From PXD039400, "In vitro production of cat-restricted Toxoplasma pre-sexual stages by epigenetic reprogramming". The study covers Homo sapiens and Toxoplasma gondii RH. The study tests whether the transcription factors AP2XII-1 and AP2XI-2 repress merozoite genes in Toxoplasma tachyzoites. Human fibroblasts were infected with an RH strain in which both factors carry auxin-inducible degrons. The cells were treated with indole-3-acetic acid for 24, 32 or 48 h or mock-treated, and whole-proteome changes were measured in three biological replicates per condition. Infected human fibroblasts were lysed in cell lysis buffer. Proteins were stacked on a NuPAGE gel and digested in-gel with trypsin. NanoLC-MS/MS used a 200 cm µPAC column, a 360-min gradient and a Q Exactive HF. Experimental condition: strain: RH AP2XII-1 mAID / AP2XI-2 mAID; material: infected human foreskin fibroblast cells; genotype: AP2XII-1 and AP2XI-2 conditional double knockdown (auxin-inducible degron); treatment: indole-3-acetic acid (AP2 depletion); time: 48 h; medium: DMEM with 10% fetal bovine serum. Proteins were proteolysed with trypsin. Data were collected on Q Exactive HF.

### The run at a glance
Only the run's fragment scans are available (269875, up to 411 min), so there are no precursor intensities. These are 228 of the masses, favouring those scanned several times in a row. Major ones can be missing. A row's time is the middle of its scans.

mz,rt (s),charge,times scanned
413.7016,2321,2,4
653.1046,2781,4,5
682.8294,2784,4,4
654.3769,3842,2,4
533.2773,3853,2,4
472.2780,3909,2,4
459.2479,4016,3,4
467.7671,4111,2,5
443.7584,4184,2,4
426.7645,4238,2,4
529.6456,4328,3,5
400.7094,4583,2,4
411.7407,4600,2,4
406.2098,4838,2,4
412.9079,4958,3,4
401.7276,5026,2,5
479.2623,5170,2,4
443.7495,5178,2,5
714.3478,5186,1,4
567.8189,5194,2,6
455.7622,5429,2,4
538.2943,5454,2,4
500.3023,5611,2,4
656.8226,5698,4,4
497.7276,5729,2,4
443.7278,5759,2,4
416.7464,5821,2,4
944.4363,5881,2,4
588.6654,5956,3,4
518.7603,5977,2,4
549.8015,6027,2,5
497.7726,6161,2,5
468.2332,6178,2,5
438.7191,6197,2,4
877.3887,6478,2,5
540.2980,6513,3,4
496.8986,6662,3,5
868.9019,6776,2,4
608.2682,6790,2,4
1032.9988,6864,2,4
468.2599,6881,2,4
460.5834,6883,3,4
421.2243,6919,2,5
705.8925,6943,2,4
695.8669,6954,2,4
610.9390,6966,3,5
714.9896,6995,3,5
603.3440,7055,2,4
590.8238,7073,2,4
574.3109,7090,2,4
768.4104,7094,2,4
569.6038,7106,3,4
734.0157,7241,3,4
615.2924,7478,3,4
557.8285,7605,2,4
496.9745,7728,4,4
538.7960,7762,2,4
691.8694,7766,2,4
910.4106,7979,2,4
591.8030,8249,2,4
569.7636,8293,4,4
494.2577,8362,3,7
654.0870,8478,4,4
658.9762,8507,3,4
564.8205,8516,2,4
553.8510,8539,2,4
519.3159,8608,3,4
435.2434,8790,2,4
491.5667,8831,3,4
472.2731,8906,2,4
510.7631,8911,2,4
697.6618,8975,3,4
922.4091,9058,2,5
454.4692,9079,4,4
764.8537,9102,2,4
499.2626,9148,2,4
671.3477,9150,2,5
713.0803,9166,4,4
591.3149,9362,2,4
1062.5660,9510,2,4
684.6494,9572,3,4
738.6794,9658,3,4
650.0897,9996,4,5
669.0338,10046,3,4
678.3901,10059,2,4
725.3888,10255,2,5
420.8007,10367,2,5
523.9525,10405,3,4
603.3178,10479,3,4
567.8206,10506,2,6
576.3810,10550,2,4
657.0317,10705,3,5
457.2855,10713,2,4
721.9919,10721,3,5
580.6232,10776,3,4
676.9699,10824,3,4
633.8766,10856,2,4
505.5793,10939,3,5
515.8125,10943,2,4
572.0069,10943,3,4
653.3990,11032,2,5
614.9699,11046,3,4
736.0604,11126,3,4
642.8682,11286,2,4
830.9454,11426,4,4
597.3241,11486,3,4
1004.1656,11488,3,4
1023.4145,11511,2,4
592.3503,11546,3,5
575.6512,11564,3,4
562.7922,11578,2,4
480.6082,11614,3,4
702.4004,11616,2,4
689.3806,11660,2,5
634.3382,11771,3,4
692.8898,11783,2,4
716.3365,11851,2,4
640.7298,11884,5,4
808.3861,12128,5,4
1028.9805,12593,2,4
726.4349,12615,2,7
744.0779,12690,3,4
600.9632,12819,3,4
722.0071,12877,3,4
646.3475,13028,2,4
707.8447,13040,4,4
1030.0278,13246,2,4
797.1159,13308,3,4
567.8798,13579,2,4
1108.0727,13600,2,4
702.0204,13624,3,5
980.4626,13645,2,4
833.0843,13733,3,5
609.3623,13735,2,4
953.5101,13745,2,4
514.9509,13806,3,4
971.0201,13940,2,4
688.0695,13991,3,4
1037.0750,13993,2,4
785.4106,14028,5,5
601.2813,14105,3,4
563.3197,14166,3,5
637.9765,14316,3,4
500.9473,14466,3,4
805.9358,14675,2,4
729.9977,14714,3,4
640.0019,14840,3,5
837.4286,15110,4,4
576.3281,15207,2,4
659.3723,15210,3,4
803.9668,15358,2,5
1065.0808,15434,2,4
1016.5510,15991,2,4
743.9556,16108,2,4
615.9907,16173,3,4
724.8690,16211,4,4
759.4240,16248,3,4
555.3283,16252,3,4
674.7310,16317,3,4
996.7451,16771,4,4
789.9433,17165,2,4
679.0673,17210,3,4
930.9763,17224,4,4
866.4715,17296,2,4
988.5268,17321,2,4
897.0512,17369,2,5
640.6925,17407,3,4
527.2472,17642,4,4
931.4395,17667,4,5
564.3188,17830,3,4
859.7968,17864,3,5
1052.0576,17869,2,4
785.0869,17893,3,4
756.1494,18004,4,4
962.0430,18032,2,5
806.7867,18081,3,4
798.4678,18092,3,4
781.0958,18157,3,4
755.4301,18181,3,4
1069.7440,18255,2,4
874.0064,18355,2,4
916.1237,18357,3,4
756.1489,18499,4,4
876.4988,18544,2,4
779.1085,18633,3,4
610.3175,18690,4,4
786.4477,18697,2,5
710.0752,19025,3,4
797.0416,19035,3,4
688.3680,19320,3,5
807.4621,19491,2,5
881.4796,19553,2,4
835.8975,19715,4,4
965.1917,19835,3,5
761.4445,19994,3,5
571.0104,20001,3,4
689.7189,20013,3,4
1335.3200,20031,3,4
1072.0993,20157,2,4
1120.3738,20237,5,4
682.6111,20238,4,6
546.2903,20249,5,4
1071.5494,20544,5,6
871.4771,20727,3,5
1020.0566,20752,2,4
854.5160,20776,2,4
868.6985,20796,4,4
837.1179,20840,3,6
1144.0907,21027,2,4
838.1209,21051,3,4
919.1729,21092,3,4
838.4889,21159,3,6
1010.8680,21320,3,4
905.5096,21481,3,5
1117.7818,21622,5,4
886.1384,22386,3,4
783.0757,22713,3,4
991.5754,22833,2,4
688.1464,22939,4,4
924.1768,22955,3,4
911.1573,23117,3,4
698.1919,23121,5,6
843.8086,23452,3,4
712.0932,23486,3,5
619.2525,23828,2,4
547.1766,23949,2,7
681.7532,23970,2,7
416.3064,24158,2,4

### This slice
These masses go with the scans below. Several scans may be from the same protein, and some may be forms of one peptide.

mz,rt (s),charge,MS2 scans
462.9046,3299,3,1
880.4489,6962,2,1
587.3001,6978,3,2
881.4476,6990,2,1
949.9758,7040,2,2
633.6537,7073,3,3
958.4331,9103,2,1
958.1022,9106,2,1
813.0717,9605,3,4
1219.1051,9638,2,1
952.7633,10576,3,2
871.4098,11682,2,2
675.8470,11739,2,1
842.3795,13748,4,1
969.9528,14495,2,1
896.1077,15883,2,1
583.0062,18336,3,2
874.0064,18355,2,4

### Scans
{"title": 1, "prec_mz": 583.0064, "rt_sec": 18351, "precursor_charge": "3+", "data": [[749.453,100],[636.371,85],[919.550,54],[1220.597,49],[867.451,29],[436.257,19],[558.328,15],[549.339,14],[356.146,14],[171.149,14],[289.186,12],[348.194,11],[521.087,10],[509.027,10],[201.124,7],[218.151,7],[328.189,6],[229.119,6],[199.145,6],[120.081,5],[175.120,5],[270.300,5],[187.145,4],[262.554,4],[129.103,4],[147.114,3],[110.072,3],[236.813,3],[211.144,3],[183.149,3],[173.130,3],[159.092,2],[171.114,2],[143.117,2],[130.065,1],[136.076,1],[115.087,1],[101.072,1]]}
Ion assignments: immonium F (120.081) | y(1)-H2O (129.103) | internal-GI-CO (143.117) | y(1) (147.114) | internal-GI (171.114) | a(2) (171.149) | b(2) (199.145) | y(2)-NH3 (201.124) | y(2) (218.151) | internal-LD (229.119) | y(3) (289.186) | internal-VLD (328.189) | internal-SLF (348.194) | y(4) (436.257) | y(5) (549.339) | y(6) (636.371) | y(7) (749.453) | b(10)-H2O (867.451) | y(9) (919.550)
Candidate peptides:
* VVLDVGSGTGILSLFAAK (very strong)

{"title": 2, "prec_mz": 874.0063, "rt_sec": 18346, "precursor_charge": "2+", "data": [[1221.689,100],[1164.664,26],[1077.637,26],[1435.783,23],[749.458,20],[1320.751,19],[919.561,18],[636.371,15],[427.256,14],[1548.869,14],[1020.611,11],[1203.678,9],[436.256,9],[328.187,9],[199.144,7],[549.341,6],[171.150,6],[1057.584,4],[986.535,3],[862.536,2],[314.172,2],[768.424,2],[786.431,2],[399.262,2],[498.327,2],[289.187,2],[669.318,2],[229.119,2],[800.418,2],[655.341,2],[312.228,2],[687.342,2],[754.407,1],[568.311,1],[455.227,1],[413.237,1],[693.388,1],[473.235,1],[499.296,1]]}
Same neutral mass as scan 1, in a different charge state and at about the same time. The peaks in common include that scan's b(2), y(3), y(4), y(5), y(6), y(7) and y(9).
Ion assignments: a(2) (171.150) | b(2) (199.144) | internal-LD (229.119) | y(3) (289.187) | b(3) (312.228) | internal-VLD (328.187) | a(4) (399.262) | b(4) (427.256) | y(4) (436.256) | y(5) (549.341) | y(6) (636.371) | y(7) (749.458) | y(8) (862.536) | y(9) (919.561) | y(10) (1020.611) | y(11) (1077.637) | y(12) (1164.664) | y(13)-H2O (1203.678) | y(13) (1221.689) | y(14) (1320.751) | y(15) (1435.783) | y(16) (1548.869)
Candidate peptides:
* VVLDVGSGTGILSLFAAK (very strong)

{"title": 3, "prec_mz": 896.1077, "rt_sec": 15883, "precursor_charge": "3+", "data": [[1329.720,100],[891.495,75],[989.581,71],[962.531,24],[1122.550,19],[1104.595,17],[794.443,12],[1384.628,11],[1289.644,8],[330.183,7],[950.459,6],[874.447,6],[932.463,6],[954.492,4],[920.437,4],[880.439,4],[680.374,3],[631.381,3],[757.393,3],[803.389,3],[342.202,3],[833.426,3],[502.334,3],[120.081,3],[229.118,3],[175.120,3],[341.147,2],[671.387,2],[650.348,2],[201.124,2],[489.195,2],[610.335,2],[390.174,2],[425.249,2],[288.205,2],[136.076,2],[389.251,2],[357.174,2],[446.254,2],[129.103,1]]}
Ion assignments: immonium F (120.081) | immonium Y (136.076) | y(1) (175.120) | a(2) (201.124) | b(2) (229.118) | y(2) (288.205) | b(3) (342.202) | y(3) (389.251) | y(7)++ (446.254) | y(4) (502.334) | y(5) (631.381) | y(6) (794.443) | y(7) (891.495) | y(8) (962.531) | y(9) (1122.550)
Candidate peptides:
* LDLLTC[+57.0215]TKEDLDFC[+57.0215]APYEITLR (very strong)

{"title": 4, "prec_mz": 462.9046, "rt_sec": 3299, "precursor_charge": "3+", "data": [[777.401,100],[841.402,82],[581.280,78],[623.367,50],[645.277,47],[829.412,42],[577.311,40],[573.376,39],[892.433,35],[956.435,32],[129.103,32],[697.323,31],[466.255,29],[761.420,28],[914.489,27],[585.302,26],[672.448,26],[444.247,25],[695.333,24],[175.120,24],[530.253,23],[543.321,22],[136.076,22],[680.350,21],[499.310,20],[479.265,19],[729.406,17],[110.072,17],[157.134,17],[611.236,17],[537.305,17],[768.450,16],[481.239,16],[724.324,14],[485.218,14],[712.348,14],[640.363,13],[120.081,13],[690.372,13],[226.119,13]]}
Ion assignments: immonium H (110.072) | immonium F (120.081) | y(1)-H2O (129.103) | a(2) (157.134) | y(4) (479.265) | y(6) (729.406) | y(8) (914.489)
Candidate peptides:
* AIC[+57.0215]QNAHLFANK (weak)

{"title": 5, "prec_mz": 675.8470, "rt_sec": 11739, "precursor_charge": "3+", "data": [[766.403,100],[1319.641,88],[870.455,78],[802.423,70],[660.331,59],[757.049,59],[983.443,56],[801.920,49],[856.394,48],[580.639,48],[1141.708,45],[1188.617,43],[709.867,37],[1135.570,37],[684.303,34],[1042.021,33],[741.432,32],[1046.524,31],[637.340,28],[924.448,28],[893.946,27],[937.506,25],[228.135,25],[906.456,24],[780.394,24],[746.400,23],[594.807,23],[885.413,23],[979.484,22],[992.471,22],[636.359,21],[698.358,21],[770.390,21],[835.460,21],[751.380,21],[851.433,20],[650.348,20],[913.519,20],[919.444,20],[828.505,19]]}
Ion assignments: none made
Candidate peptides: not identified

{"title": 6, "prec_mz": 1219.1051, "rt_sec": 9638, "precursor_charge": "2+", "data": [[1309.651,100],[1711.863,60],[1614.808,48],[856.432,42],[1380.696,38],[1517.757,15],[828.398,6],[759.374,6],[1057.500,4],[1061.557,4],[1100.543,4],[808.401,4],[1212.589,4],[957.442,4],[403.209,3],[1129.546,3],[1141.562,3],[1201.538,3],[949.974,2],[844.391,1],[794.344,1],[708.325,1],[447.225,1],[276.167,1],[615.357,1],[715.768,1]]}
Ion assignments: internal-PPHA (403.209) | b(4)-H2O (447.225) | b(6)-H2O (708.325) | y(13)++ (759.374) | y(6) (828.398) | y(15)++ (856.432) | y(7) (957.442) | b(9) (1057.500) | y(9) (1141.562) | y(10) (1212.589) | y(11) (1309.651) | y(12) (1380.696) | y(13) (1517.757) | y(14) (1614.808) | y(15) (1711.863)
Candidate peptides:
* ISYTFNPPHAPAAIENTQFYR (strong)

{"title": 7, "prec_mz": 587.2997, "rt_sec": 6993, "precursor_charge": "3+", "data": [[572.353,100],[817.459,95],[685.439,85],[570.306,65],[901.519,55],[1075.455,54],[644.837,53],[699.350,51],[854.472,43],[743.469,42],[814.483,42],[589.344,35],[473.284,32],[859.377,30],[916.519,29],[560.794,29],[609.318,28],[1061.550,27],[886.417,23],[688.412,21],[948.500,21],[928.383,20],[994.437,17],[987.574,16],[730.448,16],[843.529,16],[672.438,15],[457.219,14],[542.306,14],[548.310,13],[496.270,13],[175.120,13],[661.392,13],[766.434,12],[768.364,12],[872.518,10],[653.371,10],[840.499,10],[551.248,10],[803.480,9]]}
Ion assignments: y(1) (175.120) | b(4) (457.219) | y(4) (473.284) | b(5) (570.306) | y(5) (572.353) | y(6) (685.439) | b(6) (699.350) | y(7) (814.483) | b(7) (859.377) | y(8) (901.519) | y(9) (1061.550) | b(9) (1075.455)
Candidate peptides:
* HVYGIEC[+57.0215]SEIVNIAR (very strong)

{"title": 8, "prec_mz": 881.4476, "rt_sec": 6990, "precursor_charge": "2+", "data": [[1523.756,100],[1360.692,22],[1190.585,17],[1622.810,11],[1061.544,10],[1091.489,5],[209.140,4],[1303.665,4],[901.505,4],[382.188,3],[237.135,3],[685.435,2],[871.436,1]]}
Ion assignments: a(2) (209.140) | b(2) (237.135) | b(3)-H2O (382.188) | y(6) (685.435) | prec-H2O++ (871.436) | y(8) (901.505) | y(9) (1061.544) | y(10) (1190.585) | y(11) (1303.665) | y(12) (1360.692) | y(13) (1523.756) | y(14) (1622.810)
Candidate peptides:
* HVYGIEC[+57.0215]SEIVNIAR selected as M+2 (very strong)

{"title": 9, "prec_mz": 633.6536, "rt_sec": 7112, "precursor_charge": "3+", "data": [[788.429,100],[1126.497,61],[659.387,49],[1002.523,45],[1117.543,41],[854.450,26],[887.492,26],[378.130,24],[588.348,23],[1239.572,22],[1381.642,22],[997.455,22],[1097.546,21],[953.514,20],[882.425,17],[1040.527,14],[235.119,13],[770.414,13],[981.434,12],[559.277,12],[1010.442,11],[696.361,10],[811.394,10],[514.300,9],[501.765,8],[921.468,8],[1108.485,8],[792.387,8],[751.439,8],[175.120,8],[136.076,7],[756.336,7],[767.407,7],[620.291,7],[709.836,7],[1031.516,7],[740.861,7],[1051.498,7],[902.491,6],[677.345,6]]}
Ion assignments: immonium Y (136.076) | y(10)++ (620.291) | y(5) (696.361) | y(13)++ (740.861) | y(6) (811.394) | y(7) (882.425) | b(9) (902.491) | y(8) (997.455) | y(9)-H2O (1108.485) | y(9) (1126.497) | y(10) (1239.572) | y(12) (1381.642)
Candidate peptides:
* AALYVAAIEDADYKEEK (very strong)

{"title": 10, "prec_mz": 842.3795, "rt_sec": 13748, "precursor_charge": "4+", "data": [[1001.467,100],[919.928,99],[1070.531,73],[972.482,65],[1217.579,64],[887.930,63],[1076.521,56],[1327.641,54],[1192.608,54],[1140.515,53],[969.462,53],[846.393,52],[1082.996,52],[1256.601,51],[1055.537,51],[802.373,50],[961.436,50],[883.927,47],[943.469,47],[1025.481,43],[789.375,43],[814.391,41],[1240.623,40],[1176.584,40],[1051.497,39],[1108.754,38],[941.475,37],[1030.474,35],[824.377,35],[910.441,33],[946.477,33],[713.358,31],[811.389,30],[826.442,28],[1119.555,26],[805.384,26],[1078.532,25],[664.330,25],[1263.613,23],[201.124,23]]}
Ion assignments: a(2) (201.124) | y(11)++ (664.330) | y(13)++ (789.375) | y(6) (802.373) | b(7)-H2O (824.377) | y(14)++ (846.393) | y(15)-CH4SO++ (887.930) | y(15)++ (919.928) | y(16)-CH4SO++ (969.462) | y(8) (972.482) | y(16)++ (1001.467) | y(17)++ (1082.996) | y(9) (1119.555) | y(18)++ (1140.515) | y(10)-CH4SO (1192.608) | y(10) (1256.601) | y(11) (1327.641)
Candidate peptides:
* DLEQENLSSADYYFNSYAHFGIHEEM[+15.9949]IK (strong)

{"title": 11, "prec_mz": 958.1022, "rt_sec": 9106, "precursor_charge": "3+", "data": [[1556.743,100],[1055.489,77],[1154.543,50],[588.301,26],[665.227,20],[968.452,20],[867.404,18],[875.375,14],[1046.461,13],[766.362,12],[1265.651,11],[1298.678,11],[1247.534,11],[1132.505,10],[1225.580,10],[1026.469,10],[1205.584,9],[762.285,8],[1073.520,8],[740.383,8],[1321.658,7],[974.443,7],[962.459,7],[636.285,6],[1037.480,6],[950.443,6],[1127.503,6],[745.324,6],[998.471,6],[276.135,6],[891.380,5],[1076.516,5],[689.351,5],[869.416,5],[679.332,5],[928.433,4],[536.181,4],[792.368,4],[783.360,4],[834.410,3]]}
Ion assignments: b(4) (536.181) | b(5) (665.227) | y(5) (679.332) | b(6) (762.285) | y(6) (766.362) | y(14)-H2O++ (783.360) | y(14)++ (792.368) | y(7) (867.404) | b(7) (875.375) | y(8)-H2O (950.443) | y(8) (968.452) | b(8) (974.443) | y(9)-H2O (1037.480) | y(9) (1055.489) | y(10) (1154.543) | y(11) (1225.580)
Candidate peptides:
* C[+57.0215]VM[+15.9949]EEPIVDTVDENAVSTTSC[+57.0215]C[+57.0215]VLK (very strong)

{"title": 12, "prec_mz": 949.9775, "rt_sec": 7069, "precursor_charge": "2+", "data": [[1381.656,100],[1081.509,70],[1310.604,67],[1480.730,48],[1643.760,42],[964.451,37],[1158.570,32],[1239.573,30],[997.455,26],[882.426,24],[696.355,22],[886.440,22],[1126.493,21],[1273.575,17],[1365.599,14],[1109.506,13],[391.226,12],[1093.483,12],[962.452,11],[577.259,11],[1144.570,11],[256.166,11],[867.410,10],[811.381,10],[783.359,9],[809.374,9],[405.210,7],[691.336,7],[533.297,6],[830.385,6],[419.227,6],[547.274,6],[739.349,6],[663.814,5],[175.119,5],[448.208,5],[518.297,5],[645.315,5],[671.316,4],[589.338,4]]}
Same neutral mass as scan 9, at another charge. Shared peaks include that scan's y(5), y(6), y(7), y(8), y(9), y(10) and y(12).
Ion assignments: b(3) (256.166) | b(4) (419.227) | b(5) (518.297) | y(4) (533.297) | b(6) (589.338) | y(12)++ (691.336) | y(5) (696.355) | y(6) (811.381) | y(7) (882.426) | y(8) (997.455) | y(9) (1126.493) | y(10) (1239.573) | y(11) (1310.604) | y(12) (1381.656) | y(13) (1480.730) | y(14) (1643.760)
Candidate peptides:
* AALYVAAIEDADYKEEK (very strong)

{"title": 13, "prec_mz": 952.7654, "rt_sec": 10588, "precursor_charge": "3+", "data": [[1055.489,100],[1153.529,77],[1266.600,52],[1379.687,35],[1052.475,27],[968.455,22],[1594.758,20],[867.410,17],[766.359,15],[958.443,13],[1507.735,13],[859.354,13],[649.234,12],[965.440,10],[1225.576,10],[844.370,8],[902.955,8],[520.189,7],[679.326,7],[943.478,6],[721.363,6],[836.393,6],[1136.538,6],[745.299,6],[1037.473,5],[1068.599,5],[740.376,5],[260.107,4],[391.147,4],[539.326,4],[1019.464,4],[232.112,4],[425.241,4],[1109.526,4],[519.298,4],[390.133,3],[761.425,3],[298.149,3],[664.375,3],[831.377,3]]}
Against scan 11, this peptide measures about 16.01 Da lighter. Shared peaks include that scan's y(5), y(6), y(7), y(8) and y(9). Shifted by that mass: scan 11's b(8) to 958.443.
Ion assignments: a(2) (232.112) | b(2) (260.107) | internal-MEE (390.133) | b(3) (391.147) | internal-PIVD (425.241) | y(4) (519.298) | b(4) (520.189) | b(5) (649.234) | y(5) (679.326) | y(6) (766.359) | y(7) (867.410) | b(8) (958.443) | y(8) (968.455) | y(9)-H2O (1037.473) | y(9) (1055.489) | y(10)-H2O (1136.538)
Candidate peptides:
* C[+57.0215]VMEEPIVDTVDENAVSTTSC[+57.0215]C[+57.0215]VLK (very strong)

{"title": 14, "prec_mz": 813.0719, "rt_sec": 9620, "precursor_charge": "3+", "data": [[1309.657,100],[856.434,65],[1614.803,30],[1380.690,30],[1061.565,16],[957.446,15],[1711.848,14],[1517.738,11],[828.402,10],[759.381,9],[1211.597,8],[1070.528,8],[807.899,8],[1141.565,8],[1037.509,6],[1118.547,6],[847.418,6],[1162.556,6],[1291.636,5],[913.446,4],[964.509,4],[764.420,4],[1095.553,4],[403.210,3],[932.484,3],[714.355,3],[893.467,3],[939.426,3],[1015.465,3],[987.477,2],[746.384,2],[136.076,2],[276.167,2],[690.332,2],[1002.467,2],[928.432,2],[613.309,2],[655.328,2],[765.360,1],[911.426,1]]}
Same neutral mass as scan 6, at another charge and at about the same time. Shared peaks include that scan's y(9), y(11), y(12), y(13), y(13)++, y(14), y(15) and y(15)++.
Ion assignments: immonium Y (136.076) | internal-PPHA (403.210) | y(4) (613.309) | y(11)++ (655.328) | y(5) (714.355) | y(13)++ (759.381) | y(14)++ (807.899) | y(6) (828.402) | y(15)-H2O++ (847.418) | y(15)++ (856.434) | y(16)++ (913.446) | y(7)-H2O (939.426) | y(7) (957.446) | y(18)++ (1037.509) | y(8) (1070.528) | y(9) (1141.565) | y(20)++ (1162.556) | y(11)-H2O (1291.636) | y(11) (1309.657) | y(12) (1380.690) | y(13) (1517.738) | y(14) (1614.803) | y(15) (1711.848)
Candidate peptides:
* ISYTFNPPHAPAAIENTQFYR (very strong)

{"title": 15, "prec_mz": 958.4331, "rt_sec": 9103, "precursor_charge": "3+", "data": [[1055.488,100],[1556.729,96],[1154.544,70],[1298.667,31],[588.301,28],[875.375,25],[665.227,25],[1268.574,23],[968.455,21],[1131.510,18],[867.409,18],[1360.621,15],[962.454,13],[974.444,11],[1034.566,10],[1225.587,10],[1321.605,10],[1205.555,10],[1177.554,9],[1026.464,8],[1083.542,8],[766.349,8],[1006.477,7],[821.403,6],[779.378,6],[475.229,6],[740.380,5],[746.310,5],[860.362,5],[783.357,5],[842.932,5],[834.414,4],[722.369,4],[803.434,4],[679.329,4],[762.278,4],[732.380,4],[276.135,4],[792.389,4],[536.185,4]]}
Ion assignments: b(4) (536.185) | b(5) (665.227) | y(5) (679.329) | b(6) (762.278) | y(6) (766.349) | y(14)-H2O++ (783.357) | y(7) (867.409) | b(7) (875.375) | y(8) (968.455) | b(8) (974.444) | y(9) (1055.488) | y(10) (1154.544) | y(11) (1225.587) | y(12)-H2O (1321.605)
Candidate peptides:
* C[+57.0215]VM[+15.9949]EEPIVDTVDENAVSTTSC[+57.0215]C[+57.0215]VLK selected as M+1 (strong)
* C[+57.0215]VM[+15.9949]EEPIVDTVDEN[+0.9840]AVSTTSC[+57.0215]C[+57.0215]VLK (very weak)
Deamidation and a 13C precursor both add about 1 Da.

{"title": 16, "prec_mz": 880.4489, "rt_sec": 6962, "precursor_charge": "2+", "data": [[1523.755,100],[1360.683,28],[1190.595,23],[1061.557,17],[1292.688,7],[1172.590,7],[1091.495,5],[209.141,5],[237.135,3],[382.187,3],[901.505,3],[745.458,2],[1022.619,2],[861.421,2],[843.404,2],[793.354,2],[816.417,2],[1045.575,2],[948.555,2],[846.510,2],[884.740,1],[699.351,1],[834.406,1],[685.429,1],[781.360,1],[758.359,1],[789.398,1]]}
Same neutral mass as scan 7, at another charge. Shared peaks include scan 7's b(6), y(6), y(8) and y(9).
Ion assignments: a(2) (209.141) | b(2) (237.135) | b(3)-H2O (382.187) | y(6) (685.429) | b(6) (699.351) | y(8) (901.505) | y(9) (1061.557) | y(10)-H2O (1172.590) | y(10) (1190.595) | y(12) (1360.683) | y(13) (1523.755)
Candidate peptides:
* HVYGIEC[+57.0215]SEIVNIAR (strong)

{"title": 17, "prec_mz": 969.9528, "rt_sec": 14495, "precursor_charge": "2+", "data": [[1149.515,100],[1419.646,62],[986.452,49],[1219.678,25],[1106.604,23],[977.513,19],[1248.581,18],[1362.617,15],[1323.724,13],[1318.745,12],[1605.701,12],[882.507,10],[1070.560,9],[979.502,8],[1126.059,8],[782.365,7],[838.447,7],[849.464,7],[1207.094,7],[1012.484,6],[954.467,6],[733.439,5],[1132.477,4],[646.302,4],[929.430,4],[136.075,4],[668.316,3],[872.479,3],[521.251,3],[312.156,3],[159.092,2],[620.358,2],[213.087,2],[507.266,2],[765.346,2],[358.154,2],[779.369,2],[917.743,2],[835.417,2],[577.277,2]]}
Ion assignments: immonium Y (136.075) | immonium W (159.092) | internal-WGN (358.154) | y(4) (521.251) | b(5) (577.277) | y(5) (668.316) | y(6) (782.365) | y(7) (929.430) | y(8) (986.452) | y(9)-NH3 (1132.477) | y(9) (1149.515) | y(10) (1248.581) | y(11) (1362.617) | y(12) (1419.646)
Candidate peptides:
* IGYWGNVYGFNFSC[+57.0215]VR (very strong)

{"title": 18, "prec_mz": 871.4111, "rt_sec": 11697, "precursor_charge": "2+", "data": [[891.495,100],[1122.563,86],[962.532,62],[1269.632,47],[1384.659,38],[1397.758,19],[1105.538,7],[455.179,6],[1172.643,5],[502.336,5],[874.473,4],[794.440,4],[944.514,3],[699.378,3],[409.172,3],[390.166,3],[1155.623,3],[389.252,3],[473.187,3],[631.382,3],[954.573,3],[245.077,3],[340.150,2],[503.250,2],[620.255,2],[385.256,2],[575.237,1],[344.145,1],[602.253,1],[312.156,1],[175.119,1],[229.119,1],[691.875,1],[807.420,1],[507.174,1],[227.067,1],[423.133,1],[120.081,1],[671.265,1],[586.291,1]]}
Against scan 3, this peptide measures about 944.49 Da lighter. Shared peaks include scan 3's y(1), y(3), y(4), y(5), y(6), y(7), y(8) and y(9).
Ion assignments: immonium F (120.081) | y(1) (175.119) | b(2)-H2O (227.067) | internal-DL (229.119) | b(2) (245.077) | b(3)-H2O (340.150) | internal-DLD (344.145) | y(3) (389.252) | internal-PYE (390.166) | internal-DFC[+57.0215] (423.133) | b(4)-H2O (455.179) | b(4) (473.187) | y(4) (502.336) | internal-PYEI (503.250) | b(5) (620.255) | y(5) (631.382) | y(6) (794.440) | y(7)-NH3 (874.473) | y(7) (891.495) | y(8)-H2O (944.514) | y(8) (962.532) | y(9)-NH3 (1105.538) | y(9) (1122.563) | y(10) (1269.632) | y(11) (1384.659)
Candidate peptides:
* EDLDFC[+57.0215]APYEITLR (very strong)

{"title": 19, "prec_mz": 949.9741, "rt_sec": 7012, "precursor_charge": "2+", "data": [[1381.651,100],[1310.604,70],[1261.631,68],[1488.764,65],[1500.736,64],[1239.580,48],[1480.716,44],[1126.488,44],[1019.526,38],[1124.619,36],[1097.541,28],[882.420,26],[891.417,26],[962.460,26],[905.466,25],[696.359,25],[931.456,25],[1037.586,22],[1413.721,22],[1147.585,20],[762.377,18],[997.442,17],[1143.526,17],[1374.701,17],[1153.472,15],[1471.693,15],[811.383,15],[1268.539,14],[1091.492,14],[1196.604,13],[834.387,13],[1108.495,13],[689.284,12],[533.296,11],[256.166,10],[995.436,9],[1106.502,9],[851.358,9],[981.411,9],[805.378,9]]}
The same neutral mass as scan 9, at another charge, but 2 min earlier. The peaks in common include scan 9's y(5), y(6), y(7), y(8), y(9), y(10) and y(12).
Ion assignments: b(3) (256.166) | y(4) (533.296) | y(5) (696.359) | y(6) (811.383) | y(7) (882.420) | y(8) (997.442) | y(9)-H2O (1108.495) | y(9) (1126.488) | y(10) (1239.580) | y(11) (1310.604) | y(12) (1381.651) | y(13) (1480.716)
Candidate peptides:
* AALYVAAIEDADYKEEK (very strong)

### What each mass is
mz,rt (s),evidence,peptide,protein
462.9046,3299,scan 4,AIC[+57.0215]QNAHLFANK (uncertain),"Histone arginine methyltransferase PRMT1 (Q2VTP7), if the peptide is right"
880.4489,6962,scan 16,HVYGIEC[+57.0215]SEIVNIAR,Histone arginine methyltransferase PRMT1 (Q2VTP7)
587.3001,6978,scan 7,HVYGIEC[+57.0215]SEIVNIAR,Histone arginine methyltransferase PRMT1 (Q2VTP7)
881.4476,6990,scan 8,HVYGIEC[+57.0215]SEIVNIAR selected as M+2,Histone arginine methyltransferase PRMT1 (Q2VTP7)
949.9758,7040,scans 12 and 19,AALYVAAIEDADYKEEK,Histone arginine methyltransferase PRMT1 (Q2VTP7)
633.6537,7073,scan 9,AALYVAAIEDADYKEEK,Histone arginine methyltransferase PRMT1 (Q2VTP7)
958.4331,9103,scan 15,C[+57.0215]VM[+15.9949]EEPIVDTVDENAVSTTSC[+57.0215]C[+57.0215]VLK selected as M+1,Histone arginine methyltransferase PRMT1 (Q2VTP7)
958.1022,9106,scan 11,C[+57.0215]VM[+15.9949]EEPIVDTVDENAVSTTSC[+57.0215]C[+57.0215]VLK,Histone arginine methyltransferase PRMT1 (Q2VTP7)
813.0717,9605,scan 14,ISYTFNPPHAPAAIENTQFYR,Histone arginine methyltransferase PRMT1 (Q2VTP7)
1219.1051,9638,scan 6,ISYTFNPPHAPAAIENTQFYR,Histone arginine methyltransferase PRMT1 (Q2VTP7)
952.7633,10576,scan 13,C[+57.0215]VMEEPIVDTVDENAVSTTSC[+57.0215]C[+57.0215]VLK,Histone arginine methyltransferase PRMT1 (Q2VTP7)
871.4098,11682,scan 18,EDLDFC[+57.0215]APYEITLR,Histone arginine methyltransferase PRMT1 (Q2VTP7)
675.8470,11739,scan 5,unknown,-
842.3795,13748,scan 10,DLEQENLSSADYYFNSYAHFGIHEEM[+15.9949]IK,Histone arginine methyltransferase PRMT1 (Q2VTP7)
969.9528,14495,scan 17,IGYWGNVYGFNFSC[+57.0215]VR,Histone arginine methyltransferase PRMT1 (Q2VTP7)
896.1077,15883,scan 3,LDLLTC[+57.0215]TKEDLDFC[+57.0215]APYEITLR,Histone arginine methyltransferase PRMT1 (Q2VTP7)
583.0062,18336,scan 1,VVLDVGSGTGILSLFAAK,Histone arginine methyltransferase PRMT1 (Q2VTP7)
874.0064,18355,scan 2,VVLDVGSGTGILSLFAAK,Histone arginine methyltransferase PRMT1 (Q2VTP7)

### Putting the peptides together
- Scans 1, 2, 3, 6, 7, 8, 9, 10, 11, 12, 13, 14, 15, 16, 17, 18 and 19: 9 peptides of Histone arginine methyltransferase PRMT1 (TGRH88_058120, Q2VTP7, Toxoplasma gondii). These scans cover residues 60-87, 110-127, 132-146, 215-247, 249-295 and 370-390 of its 392 residues. Scan 4 may belong here too.